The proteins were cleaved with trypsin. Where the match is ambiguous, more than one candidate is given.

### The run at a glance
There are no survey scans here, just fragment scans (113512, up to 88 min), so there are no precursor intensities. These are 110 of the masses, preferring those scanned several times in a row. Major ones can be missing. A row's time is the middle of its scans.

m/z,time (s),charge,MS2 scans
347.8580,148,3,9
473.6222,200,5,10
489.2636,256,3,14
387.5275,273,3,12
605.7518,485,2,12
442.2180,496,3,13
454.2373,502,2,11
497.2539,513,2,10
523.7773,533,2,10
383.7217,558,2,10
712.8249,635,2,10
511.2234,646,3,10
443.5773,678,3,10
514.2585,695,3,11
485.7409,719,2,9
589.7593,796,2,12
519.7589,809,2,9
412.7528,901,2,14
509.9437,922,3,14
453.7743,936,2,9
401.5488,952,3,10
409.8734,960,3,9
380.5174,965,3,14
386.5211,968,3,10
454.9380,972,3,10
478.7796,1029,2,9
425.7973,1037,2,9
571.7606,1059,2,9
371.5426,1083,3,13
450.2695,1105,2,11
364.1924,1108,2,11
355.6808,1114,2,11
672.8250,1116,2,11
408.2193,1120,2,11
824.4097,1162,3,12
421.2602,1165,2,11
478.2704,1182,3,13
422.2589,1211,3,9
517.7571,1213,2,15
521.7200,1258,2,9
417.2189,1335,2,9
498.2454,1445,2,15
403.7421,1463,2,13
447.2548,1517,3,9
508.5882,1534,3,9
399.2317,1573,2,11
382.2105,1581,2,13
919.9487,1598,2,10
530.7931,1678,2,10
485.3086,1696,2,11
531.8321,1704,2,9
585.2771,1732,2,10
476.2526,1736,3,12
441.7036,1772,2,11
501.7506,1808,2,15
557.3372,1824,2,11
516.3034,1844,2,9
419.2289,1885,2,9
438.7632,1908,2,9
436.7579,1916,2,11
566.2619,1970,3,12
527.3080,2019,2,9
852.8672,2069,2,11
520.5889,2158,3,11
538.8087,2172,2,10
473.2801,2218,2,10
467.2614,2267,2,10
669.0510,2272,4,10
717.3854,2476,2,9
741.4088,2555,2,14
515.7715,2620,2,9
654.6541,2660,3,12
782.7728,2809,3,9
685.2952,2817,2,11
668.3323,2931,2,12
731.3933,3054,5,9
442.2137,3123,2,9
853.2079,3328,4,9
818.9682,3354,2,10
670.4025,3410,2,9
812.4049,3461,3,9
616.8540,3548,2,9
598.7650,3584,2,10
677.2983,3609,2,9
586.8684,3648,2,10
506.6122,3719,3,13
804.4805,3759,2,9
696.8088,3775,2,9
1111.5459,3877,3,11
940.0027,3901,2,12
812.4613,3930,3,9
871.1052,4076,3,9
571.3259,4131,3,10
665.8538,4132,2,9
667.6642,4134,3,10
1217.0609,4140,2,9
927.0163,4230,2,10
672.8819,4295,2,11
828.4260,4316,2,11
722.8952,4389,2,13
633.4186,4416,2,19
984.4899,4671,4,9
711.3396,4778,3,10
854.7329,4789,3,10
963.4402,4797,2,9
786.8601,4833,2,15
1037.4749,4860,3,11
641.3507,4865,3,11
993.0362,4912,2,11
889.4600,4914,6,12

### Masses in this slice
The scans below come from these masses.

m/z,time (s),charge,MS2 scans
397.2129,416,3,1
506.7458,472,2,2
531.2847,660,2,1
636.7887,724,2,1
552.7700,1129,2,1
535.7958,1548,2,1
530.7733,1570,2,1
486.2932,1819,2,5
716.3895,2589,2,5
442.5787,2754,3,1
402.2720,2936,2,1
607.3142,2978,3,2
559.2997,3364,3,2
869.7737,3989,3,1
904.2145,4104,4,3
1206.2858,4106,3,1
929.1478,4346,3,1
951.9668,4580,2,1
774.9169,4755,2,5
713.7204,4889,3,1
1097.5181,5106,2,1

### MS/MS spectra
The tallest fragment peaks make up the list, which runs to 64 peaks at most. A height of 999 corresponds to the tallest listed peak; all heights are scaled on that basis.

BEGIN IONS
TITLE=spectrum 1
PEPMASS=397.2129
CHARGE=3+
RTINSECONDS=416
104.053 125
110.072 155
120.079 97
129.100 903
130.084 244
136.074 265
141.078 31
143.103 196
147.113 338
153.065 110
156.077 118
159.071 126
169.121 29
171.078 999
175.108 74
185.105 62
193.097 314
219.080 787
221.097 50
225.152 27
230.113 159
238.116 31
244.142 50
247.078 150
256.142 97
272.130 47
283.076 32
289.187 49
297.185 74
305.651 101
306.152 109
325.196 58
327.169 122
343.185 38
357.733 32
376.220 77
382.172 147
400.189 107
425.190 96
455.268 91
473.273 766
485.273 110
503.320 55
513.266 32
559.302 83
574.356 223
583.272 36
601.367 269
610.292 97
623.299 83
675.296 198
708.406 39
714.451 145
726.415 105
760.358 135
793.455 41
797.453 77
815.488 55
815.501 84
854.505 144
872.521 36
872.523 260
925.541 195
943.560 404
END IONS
Possible identities: {"DMAGTLKPSAAK": "99%"}
Ions assigned: Imm-M = 104.05; y1-17 = 130.08; y1 = 147.11; a2 = 219.08; AGT internal = 230.11; b2 = 247.08; y3 = 289.19; PSAA internal = 327.17; y7^2 = 357.73; y4 = 376.22; y5 = 473.27; y6 = 601.37; y7 = 714.45; y8 = 815.50; y9-18 = 854.51; y9 = 872.52; y10-18 = 925.54; y10 = 943.56

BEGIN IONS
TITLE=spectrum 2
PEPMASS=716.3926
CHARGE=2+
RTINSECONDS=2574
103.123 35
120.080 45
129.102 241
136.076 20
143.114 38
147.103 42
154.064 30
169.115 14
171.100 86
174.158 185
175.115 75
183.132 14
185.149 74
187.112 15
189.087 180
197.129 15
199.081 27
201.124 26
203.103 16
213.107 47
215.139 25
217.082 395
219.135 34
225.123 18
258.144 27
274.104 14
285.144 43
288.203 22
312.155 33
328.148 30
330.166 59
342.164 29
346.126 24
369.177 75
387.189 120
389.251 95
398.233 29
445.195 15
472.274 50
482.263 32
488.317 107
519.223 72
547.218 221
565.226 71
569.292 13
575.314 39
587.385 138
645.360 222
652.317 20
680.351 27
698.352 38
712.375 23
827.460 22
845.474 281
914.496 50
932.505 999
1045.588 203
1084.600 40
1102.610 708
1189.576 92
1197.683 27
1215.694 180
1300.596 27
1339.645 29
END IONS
Possible identities: {"SELGLSEEVVTIR": "90%"}
Ions assigned: a2 = 189.09; TI-18 internal = 197.13; LS internal = 201.12; TI internal = 215.14; b2 = 217.08; GLS internal = 258.14; y2 = 288.20; b3-18 = 312.16; b3 = 330.17; SEE internal = 346.13; b4-18 = 369.18; b4 = 387.19; y3 = 389.25; SEEV internal = 445.20; b5-18 = 482.26; y4 = 488.32; b6-18 = 569.29; y5 = 587.39; y7-18 = 827.46; y7 = 845.47; y8-18 = 914.50; y8 = 932.51; y9 = 1045.59; y10-18 = 1084.60; y10 = 1102.61; y11-18 = 1197.68; y11 = 1215.69

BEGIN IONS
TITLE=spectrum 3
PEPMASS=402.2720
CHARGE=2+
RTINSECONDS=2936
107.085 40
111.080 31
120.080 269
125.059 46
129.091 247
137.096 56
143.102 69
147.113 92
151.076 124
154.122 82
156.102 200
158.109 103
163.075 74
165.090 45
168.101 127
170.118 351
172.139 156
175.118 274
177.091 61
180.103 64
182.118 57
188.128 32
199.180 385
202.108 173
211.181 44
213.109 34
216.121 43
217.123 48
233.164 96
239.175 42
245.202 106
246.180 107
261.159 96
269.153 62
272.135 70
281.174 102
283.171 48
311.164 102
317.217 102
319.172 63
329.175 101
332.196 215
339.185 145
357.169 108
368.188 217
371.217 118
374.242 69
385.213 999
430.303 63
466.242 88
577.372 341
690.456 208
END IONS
Possible identities: {"LLFLAVK": "85%", "LLFAIVK": "5%"}
Ions assigned for the first candidate: Imm-F = 120.08; y1 = 147.11; a2 = 199.18; y2 = 246.18; y3 = 317.22; FLA internal = 332.20; b3 = 374.24; y4 = 430.30; y5 = 577.37; y6 = 690.46

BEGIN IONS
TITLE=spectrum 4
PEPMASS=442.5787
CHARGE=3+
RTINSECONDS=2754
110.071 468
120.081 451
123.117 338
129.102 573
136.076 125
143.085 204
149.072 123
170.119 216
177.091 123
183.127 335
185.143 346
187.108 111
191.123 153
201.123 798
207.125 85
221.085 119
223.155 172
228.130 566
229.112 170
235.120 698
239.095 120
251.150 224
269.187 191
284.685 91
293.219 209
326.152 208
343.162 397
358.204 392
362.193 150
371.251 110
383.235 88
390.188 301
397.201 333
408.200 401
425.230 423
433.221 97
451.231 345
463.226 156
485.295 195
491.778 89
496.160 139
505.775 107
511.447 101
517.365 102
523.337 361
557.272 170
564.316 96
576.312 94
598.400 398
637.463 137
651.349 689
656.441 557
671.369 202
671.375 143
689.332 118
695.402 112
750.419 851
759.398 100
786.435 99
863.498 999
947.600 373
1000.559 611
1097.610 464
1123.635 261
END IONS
Possible identities: {"IDPHLVSIFER": "99%"}
Ions assigned: Imm-H = 110.07; Imm-F = 120.08; a2 = 201.12; y3-18 = 433.22; y3 = 451.23; b4 = 463.23; y8-18^2 = 491.78; y4 = 564.32; b5 = 576.31; y5 = 651.35; y6 = 750.42; y7 = 863.50; y8 = 1000.56; y9 = 1097.61

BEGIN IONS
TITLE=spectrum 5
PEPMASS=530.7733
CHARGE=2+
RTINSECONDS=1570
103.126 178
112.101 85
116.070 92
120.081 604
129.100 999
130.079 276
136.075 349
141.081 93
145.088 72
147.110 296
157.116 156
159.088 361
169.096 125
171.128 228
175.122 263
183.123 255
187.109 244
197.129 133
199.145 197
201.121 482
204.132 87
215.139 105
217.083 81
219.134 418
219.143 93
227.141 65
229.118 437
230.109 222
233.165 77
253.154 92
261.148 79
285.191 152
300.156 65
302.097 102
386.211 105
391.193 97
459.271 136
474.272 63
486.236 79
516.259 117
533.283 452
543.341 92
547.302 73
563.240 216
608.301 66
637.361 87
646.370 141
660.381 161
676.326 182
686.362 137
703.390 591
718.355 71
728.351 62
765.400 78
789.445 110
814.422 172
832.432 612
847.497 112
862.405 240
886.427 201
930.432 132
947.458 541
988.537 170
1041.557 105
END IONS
Possible identities: {"LDEGIFRPN": "99%"}
Ions assigned: Imm-F = 120.08; a2 = 201.12; b2 = 229.12; EGI internal = 300.16; DEG internal = 302.10; y3 = 386.21; y4-17 = 516.26; y4 = 533.28; y5 = 646.37; y6-17 = 686.36; y6 = 703.39; y7 = 832.43; y8-17 = 930.43; y8 = 947.46

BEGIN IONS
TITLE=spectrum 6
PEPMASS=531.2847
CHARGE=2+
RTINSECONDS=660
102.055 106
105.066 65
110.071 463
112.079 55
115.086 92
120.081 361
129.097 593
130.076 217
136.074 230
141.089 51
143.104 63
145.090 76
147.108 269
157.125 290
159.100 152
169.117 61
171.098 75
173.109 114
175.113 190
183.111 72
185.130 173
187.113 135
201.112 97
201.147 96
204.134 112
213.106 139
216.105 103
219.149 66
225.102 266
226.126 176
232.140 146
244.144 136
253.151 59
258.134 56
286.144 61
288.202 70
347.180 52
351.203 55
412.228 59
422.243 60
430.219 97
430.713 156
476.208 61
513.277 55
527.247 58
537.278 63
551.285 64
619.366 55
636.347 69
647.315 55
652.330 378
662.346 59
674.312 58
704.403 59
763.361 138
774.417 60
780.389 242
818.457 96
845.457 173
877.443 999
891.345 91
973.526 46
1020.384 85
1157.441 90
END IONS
Possible identities: {"LAPQTEAFGK": "99%"}
Ions assigned: Imm-E = 102.06; Imm-F = 120.08; b2 = 185.13; y2 = 204.13; y3 = 351.20; y4 = 422.24; y8-18^2 = 430.22; y8-17^2 = 430.71; PQTEA internal = 527.25; y5 = 551.29; y6 = 652.33; PQTEAF internal = 674.31; y7-17 = 763.36; y7 = 780.39; y8 = 877.44

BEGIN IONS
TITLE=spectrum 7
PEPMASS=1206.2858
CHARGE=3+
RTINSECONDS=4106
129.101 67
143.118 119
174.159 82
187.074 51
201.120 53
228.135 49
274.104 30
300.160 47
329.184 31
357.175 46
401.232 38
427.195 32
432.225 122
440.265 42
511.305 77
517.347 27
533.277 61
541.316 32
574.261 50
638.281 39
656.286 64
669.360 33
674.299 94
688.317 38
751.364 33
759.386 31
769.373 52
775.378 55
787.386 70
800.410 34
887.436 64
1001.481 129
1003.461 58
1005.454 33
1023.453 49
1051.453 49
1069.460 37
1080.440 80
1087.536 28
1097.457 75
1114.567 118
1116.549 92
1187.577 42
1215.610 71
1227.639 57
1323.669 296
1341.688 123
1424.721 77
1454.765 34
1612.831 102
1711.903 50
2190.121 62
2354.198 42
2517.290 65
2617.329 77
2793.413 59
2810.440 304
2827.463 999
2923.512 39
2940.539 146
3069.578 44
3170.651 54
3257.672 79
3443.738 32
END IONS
Possible identities: {"AVGESTEIPLTYYHNNIVGTLNLLNSMQTHGVK selected as M+3": "99%"}
Ions assigned: y1-18 = 129.10; a2 = 143.12; b3 = 228.14; GES internal = 274.10; a4 = 329.18; b4 = 357.18; y4 = 440.27; y5 = 541.32; b7-18 = 656.29; y6 = 669.36; b7 = 674.30; a8 = 759.39; b8-18 = 769.37; PLTYYH internal = 775.38; b8 = 787.39; y7 = 800.41; y8 = 887.44; y9 = 1001.48; y10 = 1114.57; y11 = 1227.64; y12-18 = 1323.67; y12 = 1341.69; b13 = 1424.72; y13 = 1454.77; y15 = 1612.83; y16 = 1711.90; y20 = 2190.12; y23 = 2617.33; y25-17 = 2810.44; y25 = 2827.46; y26-17 = 2923.51; y26 = 2940.54; y27 = 3069.58; y28 = 3170.65; y29 = 3257.67; y31 = 3443.74

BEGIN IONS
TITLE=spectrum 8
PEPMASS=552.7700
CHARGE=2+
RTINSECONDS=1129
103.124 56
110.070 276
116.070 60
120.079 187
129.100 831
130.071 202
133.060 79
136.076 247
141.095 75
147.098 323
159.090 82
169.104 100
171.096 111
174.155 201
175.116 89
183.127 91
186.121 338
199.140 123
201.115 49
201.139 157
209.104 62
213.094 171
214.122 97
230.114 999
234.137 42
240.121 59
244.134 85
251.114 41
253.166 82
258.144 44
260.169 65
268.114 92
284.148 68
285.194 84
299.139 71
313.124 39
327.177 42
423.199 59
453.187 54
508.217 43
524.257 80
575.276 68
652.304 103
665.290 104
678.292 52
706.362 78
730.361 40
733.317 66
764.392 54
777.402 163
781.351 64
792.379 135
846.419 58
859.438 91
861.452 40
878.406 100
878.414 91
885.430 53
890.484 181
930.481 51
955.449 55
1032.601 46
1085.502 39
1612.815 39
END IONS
Possible identities: {"STQYNAPLPN": "55%"}
Ions assigned: y1 = 133.06; Imm-Y = 136.08; y2 = 230.11; b3-18 = 299.14; b6 = 665.29; b9-17 = 955.45

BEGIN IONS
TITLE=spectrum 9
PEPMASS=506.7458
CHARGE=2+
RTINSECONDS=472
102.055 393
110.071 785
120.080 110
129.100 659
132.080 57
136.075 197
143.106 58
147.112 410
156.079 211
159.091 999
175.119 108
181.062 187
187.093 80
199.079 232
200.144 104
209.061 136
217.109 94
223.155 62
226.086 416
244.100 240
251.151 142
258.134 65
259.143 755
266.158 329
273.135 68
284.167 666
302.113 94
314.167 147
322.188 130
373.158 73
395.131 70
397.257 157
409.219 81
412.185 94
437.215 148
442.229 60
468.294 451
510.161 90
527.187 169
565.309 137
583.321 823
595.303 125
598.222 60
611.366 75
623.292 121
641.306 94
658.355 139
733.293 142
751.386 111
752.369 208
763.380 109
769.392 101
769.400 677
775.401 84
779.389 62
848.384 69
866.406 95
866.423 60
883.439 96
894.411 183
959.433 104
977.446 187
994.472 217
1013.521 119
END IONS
Possible identities: {"ENWDALHK": "99%"}
Ions assigned: a1 = 102.06; Imm-H = 110.07; y1 = 147.11; Imm-W = 159.09; LH-28 internal = 223.16; b2-18 = 226.09; LH internal = 251.15; y2 = 284.17; WD internal = 302.11; ALH internal = 322.19; y3 = 397.26; DALH internal = 437.22; y7^2 = 442.23; y4 = 468.29; b4-18 = 527.19; y5-18 = 565.31; y5 = 583.32; b5-18 = 598.22; y6-18 = 751.39; y6-17 = 752.37; y6 = 769.40; b7-18 = 848.38; y7-17 = 866.42; y7 = 883.44

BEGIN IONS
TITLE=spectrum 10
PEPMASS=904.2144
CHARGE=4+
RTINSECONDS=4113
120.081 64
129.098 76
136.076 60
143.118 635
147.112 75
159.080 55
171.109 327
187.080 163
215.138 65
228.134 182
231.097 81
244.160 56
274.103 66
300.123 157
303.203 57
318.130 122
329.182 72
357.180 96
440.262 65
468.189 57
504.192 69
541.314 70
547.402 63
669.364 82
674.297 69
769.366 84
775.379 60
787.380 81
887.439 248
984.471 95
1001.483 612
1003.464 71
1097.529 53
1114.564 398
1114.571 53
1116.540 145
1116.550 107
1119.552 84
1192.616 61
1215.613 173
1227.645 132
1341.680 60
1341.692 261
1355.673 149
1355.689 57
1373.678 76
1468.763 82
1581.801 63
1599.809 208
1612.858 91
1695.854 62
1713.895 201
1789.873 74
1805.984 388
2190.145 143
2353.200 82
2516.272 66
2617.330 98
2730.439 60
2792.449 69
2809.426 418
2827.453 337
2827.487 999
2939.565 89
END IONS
Possible identities: {"AVGESTEIPLTYYHNNIVGTLNLLNSMQTHGVK": "99%"}
Ions assigned: Imm-Y = 136.08; a2 = 143.12; y1 = 147.11; LT internal = 215.14; b3 = 228.13; TE internal = 231.10; GES internal = 274.10; y3 = 303.20; EST internal = 318.13; a4 = 329.18; b4 = 357.18; y4 = 440.26; y5 = 541.31; y6 = 669.36; b7 = 674.30; b8-18 = 769.37; PLTYYH internal = 775.38; b8 = 787.38; y8 = 887.44; y9 = 1001.48; y10-17 = 1097.53; y10 = 1114.56; y11 = 1227.65; y12 = 1341.69; b25-17^2 = 1355.69; y15 = 1612.86; y20 = 2190.15; y21 = 2353.20; y22 = 2516.27; y23 = 2617.33; y24 = 2730.44; y25-18 = 2809.43; y25 = 2827.45

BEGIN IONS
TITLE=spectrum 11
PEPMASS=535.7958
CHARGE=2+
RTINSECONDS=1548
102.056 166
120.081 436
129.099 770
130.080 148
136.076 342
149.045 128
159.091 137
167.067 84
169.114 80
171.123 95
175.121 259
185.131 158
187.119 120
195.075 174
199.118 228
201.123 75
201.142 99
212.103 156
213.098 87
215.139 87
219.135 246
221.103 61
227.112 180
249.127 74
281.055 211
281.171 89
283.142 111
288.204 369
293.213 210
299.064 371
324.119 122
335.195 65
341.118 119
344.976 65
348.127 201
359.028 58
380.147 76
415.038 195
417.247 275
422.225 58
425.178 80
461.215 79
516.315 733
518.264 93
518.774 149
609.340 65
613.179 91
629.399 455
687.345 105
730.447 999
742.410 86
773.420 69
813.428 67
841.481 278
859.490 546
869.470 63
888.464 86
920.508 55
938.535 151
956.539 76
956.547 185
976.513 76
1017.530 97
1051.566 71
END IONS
Possible identities: {"NPETLVELR": "99%"}
Ions assigned: Imm-E = 102.06; y1 = 175.12; b2-17 = 195.08; b2 = 212.10; y2 = 288.20; b3-17 = 324.12; y3 = 417.25; y4 = 516.32; y5 = 629.40; y6 = 730.45; y7-18 = 841.48; y7 = 859.49; y8-18 = 938.54; y8 = 956.54

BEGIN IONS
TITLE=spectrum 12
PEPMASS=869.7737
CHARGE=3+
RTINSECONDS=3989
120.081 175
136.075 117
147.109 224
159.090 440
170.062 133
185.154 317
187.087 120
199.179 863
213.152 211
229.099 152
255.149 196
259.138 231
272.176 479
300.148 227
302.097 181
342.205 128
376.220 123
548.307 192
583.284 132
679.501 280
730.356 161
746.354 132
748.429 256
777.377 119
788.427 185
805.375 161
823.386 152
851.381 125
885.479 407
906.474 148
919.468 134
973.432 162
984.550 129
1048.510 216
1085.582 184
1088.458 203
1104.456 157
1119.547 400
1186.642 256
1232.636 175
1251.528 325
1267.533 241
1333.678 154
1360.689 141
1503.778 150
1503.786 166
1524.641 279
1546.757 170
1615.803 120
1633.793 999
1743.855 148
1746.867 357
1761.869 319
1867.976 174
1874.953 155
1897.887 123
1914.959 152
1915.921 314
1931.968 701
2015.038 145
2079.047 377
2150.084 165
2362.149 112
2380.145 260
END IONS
Possible identities: {"VVNDTFGIEEGLM[+15.9949]TTVHSITATQK": "99%"}
Ions assigned: Imm-F = 120.08; y3 = 376.22; y5 = 548.31; y8 = 885.48; y9 = 984.55; y11 = 1186.64; y12 = 1333.68; y14 = 1503.79; y15-17 = 1615.80; y16-18 = 1743.86; y16 = 1761.87; y18-64 = 1867.98; y17 = 1874.95; y18-17 = 1914.96; y18 = 1931.97; y19-64 = 2015.04; y19 = 2079.05

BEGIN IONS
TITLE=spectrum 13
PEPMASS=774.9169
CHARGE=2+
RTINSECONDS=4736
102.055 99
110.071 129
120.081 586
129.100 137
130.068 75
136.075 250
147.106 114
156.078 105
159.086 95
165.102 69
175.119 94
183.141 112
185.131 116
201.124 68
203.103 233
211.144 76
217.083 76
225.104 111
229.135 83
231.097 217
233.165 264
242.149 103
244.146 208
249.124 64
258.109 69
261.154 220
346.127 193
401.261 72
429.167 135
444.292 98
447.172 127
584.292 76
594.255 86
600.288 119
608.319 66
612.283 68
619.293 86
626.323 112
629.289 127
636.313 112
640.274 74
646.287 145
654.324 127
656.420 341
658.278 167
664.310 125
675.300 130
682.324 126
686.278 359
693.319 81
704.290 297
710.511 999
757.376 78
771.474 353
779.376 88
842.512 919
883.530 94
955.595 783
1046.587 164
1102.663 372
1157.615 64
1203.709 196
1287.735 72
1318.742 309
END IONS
Possible identities: {"TEDTFIADLVVGLR": "99%"}
Ions assigned: Imm-E = 102.06; Imm-F = 120.08; y1 = 175.12; a2 = 203.10; b2 = 231.10; b3 = 346.13; b4-18 = 429.17; y4 = 444.29; b4 = 447.17; y7 = 771.47; y8 = 842.51; y9 = 955.60; y10 = 1102.66; y11 = 1203.71; y12 = 1318.74

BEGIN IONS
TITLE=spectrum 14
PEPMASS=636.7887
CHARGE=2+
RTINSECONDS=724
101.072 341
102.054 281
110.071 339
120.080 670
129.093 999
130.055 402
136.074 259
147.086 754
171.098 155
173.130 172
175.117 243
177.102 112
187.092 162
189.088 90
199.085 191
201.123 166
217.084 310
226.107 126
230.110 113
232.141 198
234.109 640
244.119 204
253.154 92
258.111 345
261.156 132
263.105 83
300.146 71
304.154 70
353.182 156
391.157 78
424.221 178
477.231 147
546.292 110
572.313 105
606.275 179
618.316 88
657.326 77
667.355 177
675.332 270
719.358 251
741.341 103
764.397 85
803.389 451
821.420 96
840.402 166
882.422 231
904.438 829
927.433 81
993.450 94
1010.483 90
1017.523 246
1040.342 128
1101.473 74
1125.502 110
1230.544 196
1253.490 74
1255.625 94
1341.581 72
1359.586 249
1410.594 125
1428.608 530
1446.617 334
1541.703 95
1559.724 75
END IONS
Possible identities: {"FDQYLESENK": "99%"}
Ions assigned: Imm-Q = 101.07; Imm-E = 102.05; Imm-F = 120.08; Imm-Y = 136.07; y2 = 261.16; b2 = 263.11; b3 = 391.16; y4 = 477.23; y5 = 606.28; y6 = 719.36; y7 = 882.42; y8-17 = 993.45; y8 = 1010.48; y9 = 1125.50

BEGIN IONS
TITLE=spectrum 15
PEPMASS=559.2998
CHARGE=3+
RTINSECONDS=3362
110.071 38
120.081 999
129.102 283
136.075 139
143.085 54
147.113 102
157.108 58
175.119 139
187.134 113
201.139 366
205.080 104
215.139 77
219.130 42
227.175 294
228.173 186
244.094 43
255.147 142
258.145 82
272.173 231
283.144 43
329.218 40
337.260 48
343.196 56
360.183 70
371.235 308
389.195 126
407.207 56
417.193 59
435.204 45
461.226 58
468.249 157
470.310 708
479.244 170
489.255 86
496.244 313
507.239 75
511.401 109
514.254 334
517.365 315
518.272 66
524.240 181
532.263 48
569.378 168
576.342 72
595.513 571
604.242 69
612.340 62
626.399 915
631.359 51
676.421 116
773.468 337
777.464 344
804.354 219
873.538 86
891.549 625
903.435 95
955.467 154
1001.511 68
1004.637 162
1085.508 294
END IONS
Possible identities: {"SLGVGM[+15.9949]AGDVFGVVVPR": "99%"}
Ions assigned: Imm-F = 120.08; y1-18 = 157.11; y1 = 175.12; AGD internal = 244.09; y2-17 = 255.15; b3 = 258.15; y2 = 272.17; y4 = 470.31; y5 = 569.38; y6 = 626.40; y7 = 773.47; b9 = 804.35; b10 = 903.44

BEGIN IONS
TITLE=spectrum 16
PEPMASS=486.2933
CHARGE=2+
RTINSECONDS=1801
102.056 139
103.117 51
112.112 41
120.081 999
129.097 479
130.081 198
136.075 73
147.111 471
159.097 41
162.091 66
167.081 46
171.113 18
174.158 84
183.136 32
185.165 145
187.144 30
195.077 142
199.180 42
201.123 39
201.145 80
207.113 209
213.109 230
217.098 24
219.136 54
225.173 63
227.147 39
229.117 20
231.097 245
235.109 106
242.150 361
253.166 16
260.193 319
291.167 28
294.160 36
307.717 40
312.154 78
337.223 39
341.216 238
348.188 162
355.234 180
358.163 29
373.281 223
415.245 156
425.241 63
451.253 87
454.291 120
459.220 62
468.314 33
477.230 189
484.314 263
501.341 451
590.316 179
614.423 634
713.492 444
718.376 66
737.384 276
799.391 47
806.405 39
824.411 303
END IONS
Possible identities: {"EEVIQIIK": "98%"}
Ions assigned: a1 = 102.06; y1 = 147.11; a2 = 231.10; y2 = 260.19; y5^2 = 307.72; VIQ internal = 341.22; IQI internal = 355.23; b3 = 358.16; y3 = 373.28; IQII internal = 468.31; y4-17 = 484.31; y4 = 501.34; y5 = 614.42; y6 = 713.49

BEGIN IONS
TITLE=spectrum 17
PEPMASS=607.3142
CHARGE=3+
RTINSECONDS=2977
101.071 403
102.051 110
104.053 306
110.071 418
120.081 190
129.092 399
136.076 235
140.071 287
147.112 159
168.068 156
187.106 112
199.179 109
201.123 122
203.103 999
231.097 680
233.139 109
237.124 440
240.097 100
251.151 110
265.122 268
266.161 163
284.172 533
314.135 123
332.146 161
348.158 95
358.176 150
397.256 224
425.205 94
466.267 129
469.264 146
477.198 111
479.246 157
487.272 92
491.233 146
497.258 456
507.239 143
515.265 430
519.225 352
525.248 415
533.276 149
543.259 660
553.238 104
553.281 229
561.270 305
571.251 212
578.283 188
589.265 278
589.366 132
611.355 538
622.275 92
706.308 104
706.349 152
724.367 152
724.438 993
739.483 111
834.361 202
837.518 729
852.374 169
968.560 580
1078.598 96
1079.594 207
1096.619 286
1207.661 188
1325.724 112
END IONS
Possible identities: {"TETYTQQMIIDVLHK": "99%"}
Ions assigned: Imm-Q = 101.07; Imm-M = 104.05; Imm-H = 110.07; Imm-Y = 136.08; y1 = 147.11; a2 = 203.10; b2 = 231.10; LH internal = 251.15; y2-18 = 266.16; y2 = 284.17; b3-18 = 314.14; b3 = 332.15; y3 = 397.26; b4-18 = 477.20; y5 = 611.36; b6-18 = 706.31; y6 = 724.44; b7-18 = 834.36; y7 = 837.52; b7 = 852.37; y8 = 968.56; y9-17 = 1079.59; y9 = 1096.62; y10-17 = 1207.66; y11 = 1325.72

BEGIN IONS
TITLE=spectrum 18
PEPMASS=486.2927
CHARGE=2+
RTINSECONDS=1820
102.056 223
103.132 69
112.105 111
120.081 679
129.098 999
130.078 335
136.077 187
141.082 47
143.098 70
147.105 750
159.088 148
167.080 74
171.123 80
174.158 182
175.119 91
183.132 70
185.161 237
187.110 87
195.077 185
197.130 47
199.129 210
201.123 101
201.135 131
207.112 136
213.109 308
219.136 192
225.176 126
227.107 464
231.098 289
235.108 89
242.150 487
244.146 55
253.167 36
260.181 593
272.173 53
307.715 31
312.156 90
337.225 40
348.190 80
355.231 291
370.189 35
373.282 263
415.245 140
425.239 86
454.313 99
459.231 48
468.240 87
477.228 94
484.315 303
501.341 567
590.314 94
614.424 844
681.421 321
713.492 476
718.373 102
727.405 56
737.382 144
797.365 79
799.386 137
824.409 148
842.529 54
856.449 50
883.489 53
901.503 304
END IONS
Same precursor as scan 16 and at about the same time. The peaks in common include that scan's y3, y4, y5, y5^2 and y6.
Possible identities: {"EEVIQIIK": "98%"}
Ions assigned: a1 = 102.06; a2 = 231.10; y5^2 = 307.72; IQI internal = 355.23; y3 = 373.28; y4-17 = 484.32; y4 = 501.34; y5 = 614.42; y6 = 713.49; y7 = 842.53

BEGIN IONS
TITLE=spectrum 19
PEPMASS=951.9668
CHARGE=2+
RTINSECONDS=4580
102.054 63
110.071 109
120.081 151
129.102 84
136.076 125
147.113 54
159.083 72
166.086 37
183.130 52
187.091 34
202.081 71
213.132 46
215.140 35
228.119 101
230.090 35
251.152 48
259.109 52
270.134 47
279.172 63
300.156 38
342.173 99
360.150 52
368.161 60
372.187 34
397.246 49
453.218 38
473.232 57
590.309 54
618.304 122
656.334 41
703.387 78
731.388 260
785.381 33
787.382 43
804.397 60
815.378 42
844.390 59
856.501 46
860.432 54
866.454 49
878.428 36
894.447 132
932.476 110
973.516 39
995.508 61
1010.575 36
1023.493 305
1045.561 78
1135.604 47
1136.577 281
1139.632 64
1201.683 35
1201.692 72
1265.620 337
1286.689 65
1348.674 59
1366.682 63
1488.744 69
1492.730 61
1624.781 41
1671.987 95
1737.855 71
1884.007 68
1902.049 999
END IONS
Possible identities: {"YGFIHLYELETGSNLF": "99%"}
Ions assigned: Imm-E = 102.05; Imm-H = 110.07; Imm-F = 120.08; Imm-Y = 136.08; y1 = 166.09; y2 = 279.17; TGSN internal = 360.15; b3 = 368.16; GSNL internal = 372.19; a5 = 590.31; b5 = 618.30; b6 = 731.39; b15-18^2 = 860.43; a7 = 866.45; b7 = 894.45; b8 = 1023.49; b9 = 1136.58; b10 = 1265.62; b11 = 1366.68; b14 = 1624.78; b15 = 1737.86

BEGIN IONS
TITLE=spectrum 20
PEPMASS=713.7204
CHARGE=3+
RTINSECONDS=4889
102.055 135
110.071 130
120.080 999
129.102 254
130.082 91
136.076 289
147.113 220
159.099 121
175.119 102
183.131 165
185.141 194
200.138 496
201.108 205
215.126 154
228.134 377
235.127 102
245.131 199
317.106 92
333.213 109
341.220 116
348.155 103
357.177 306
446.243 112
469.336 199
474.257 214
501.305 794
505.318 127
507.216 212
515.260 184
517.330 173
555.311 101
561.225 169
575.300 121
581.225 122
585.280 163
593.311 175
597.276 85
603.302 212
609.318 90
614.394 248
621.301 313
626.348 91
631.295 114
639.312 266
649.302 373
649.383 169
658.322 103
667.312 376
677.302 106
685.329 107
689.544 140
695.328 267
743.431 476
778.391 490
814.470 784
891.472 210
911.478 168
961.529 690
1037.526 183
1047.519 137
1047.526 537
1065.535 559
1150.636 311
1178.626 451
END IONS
Possible identities: {"VYRPFDLSSLFAELPASVK": "99%"}
Ions assigned: Imm-E = 102.06; Imm-F = 120.08; y1-18 = 129.10; Imm-Y = 136.08; y1 = 147.11; b2-18 = 245.13; y3 = 333.21; FAE internal = 348.16; b7^2 = 446.24; y5 = 501.31; y6 = 614.39; y17^3 = 626.35; y7 = 743.43; b6 = 778.39; y8 = 814.47; b7 = 891.47; y9 = 961.53; b9-18 = 1047.53; b9 = 1065.54; a10 = 1150.64; b10 = 1178.63

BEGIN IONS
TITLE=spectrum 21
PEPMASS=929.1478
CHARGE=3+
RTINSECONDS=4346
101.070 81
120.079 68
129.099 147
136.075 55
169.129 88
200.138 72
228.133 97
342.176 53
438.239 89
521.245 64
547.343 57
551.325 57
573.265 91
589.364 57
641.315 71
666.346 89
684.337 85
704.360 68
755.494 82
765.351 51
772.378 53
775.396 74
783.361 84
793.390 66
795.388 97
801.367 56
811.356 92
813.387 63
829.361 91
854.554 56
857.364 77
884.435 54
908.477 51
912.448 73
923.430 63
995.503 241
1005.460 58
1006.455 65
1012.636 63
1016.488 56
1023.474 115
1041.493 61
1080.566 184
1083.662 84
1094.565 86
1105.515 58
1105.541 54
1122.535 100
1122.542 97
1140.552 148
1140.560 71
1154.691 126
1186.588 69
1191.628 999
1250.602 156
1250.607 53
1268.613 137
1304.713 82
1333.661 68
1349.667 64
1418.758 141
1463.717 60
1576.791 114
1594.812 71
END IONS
Possible identities: {"QQAKPEEETVQVNLPVSLEDLFSGK": "99%"}
Ions assigned: a1 = 101.07; Imm-F = 120.08; AK internal = 200.14; VQ internal = 228.13; QVN internal = 342.18; y4 = 438.24; b9^2 = 521.25; y5 = 551.33; PVSLED internal = 641.32; y6 = 666.35; b12^2 = 684.34; b7-18 = 793.39; y7 = 795.39; y8 = 908.48; y9 = 995.50; b9-18 = 1023.47; b9 = 1041.49; y10 = 1094.57; b10-18 = 1122.54; b10 = 1140.55; y11 = 1191.63; b11-18 = 1250.60; b11 = 1268.61; y12 = 1304.71; b12-18 = 1349.67; y13 = 1418.76; b13-18 = 1463.72; b14-18 = 1576.79; b14 = 1594.81

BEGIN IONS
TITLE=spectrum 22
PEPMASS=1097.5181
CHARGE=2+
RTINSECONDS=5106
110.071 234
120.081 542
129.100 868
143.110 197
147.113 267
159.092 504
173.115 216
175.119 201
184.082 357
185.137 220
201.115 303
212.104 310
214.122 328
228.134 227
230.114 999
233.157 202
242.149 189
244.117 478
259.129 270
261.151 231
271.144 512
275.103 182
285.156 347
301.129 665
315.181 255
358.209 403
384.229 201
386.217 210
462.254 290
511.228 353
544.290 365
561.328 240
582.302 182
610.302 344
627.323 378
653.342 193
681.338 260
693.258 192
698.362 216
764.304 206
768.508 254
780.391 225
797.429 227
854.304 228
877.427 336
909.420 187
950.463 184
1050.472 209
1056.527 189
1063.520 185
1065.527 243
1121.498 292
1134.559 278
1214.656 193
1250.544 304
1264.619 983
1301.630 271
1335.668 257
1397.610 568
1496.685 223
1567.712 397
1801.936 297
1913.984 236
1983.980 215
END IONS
Possible identities: {"GWGINVAVFEAFDEDWKPN": "99%"}
Ions assigned: Imm-F = 120.08; Imm-W = 159.09; y2-18 = 212.10; y2 = 230.11; GIN internal = 285.16; b3 = 301.13; y3 = 358.21; GINV internal = 384.23; b5-17 = 511.23; y4 = 544.29; b6-17 = 610.30; b6 = 627.32; b7-17 = 681.34; b7 = 698.36; b8-17 = 780.39; b8 = 797.43; y8 = 1050.47; b10-17 = 1056.53; y9 = 1121.50; y10 = 1250.54; y11 = 1397.61; y12 = 1496.69; y13 = 1567.71

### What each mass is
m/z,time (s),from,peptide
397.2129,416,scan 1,DMAGTLKPSAAK
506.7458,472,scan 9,ENWDALHK
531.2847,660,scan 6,LAPQTEAFGK
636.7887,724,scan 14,FDQYLESENK
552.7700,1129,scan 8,STQYNAPLPN (uncertain)
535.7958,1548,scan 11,NPETLVELR
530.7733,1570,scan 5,LDEGIFRPN
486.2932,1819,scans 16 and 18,EEVIQIIK
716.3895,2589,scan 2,SELGLSEEVVTIR
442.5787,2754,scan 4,IDPHLVSIFER
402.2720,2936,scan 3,LLFLAVK
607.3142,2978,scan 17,TETYTQQMIIDVLHK
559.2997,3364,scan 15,SLGVGM[+15.9949]AGDVFGVVVPR
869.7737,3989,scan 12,VVNDTFGIEEGLM[+15.9949]TTVHSITATQK
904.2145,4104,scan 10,AVGESTEIPLTYYHNNIVGTLNLLNSMQTHGVK
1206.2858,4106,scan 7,AVGESTEIPLTYYHNNIVGTLNLLNSMQTHGVK selected as M+3
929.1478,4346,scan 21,QQAKPEEETVQVNLPVSLEDLFSGK
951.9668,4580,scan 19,YGFIHLYELETGSNLF
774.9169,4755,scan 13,TEDTFIADLVVGLR
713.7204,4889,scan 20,VYRPFDLSSLFAELPASVK
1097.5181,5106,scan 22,GWGINVAVFEAFDEDWKPN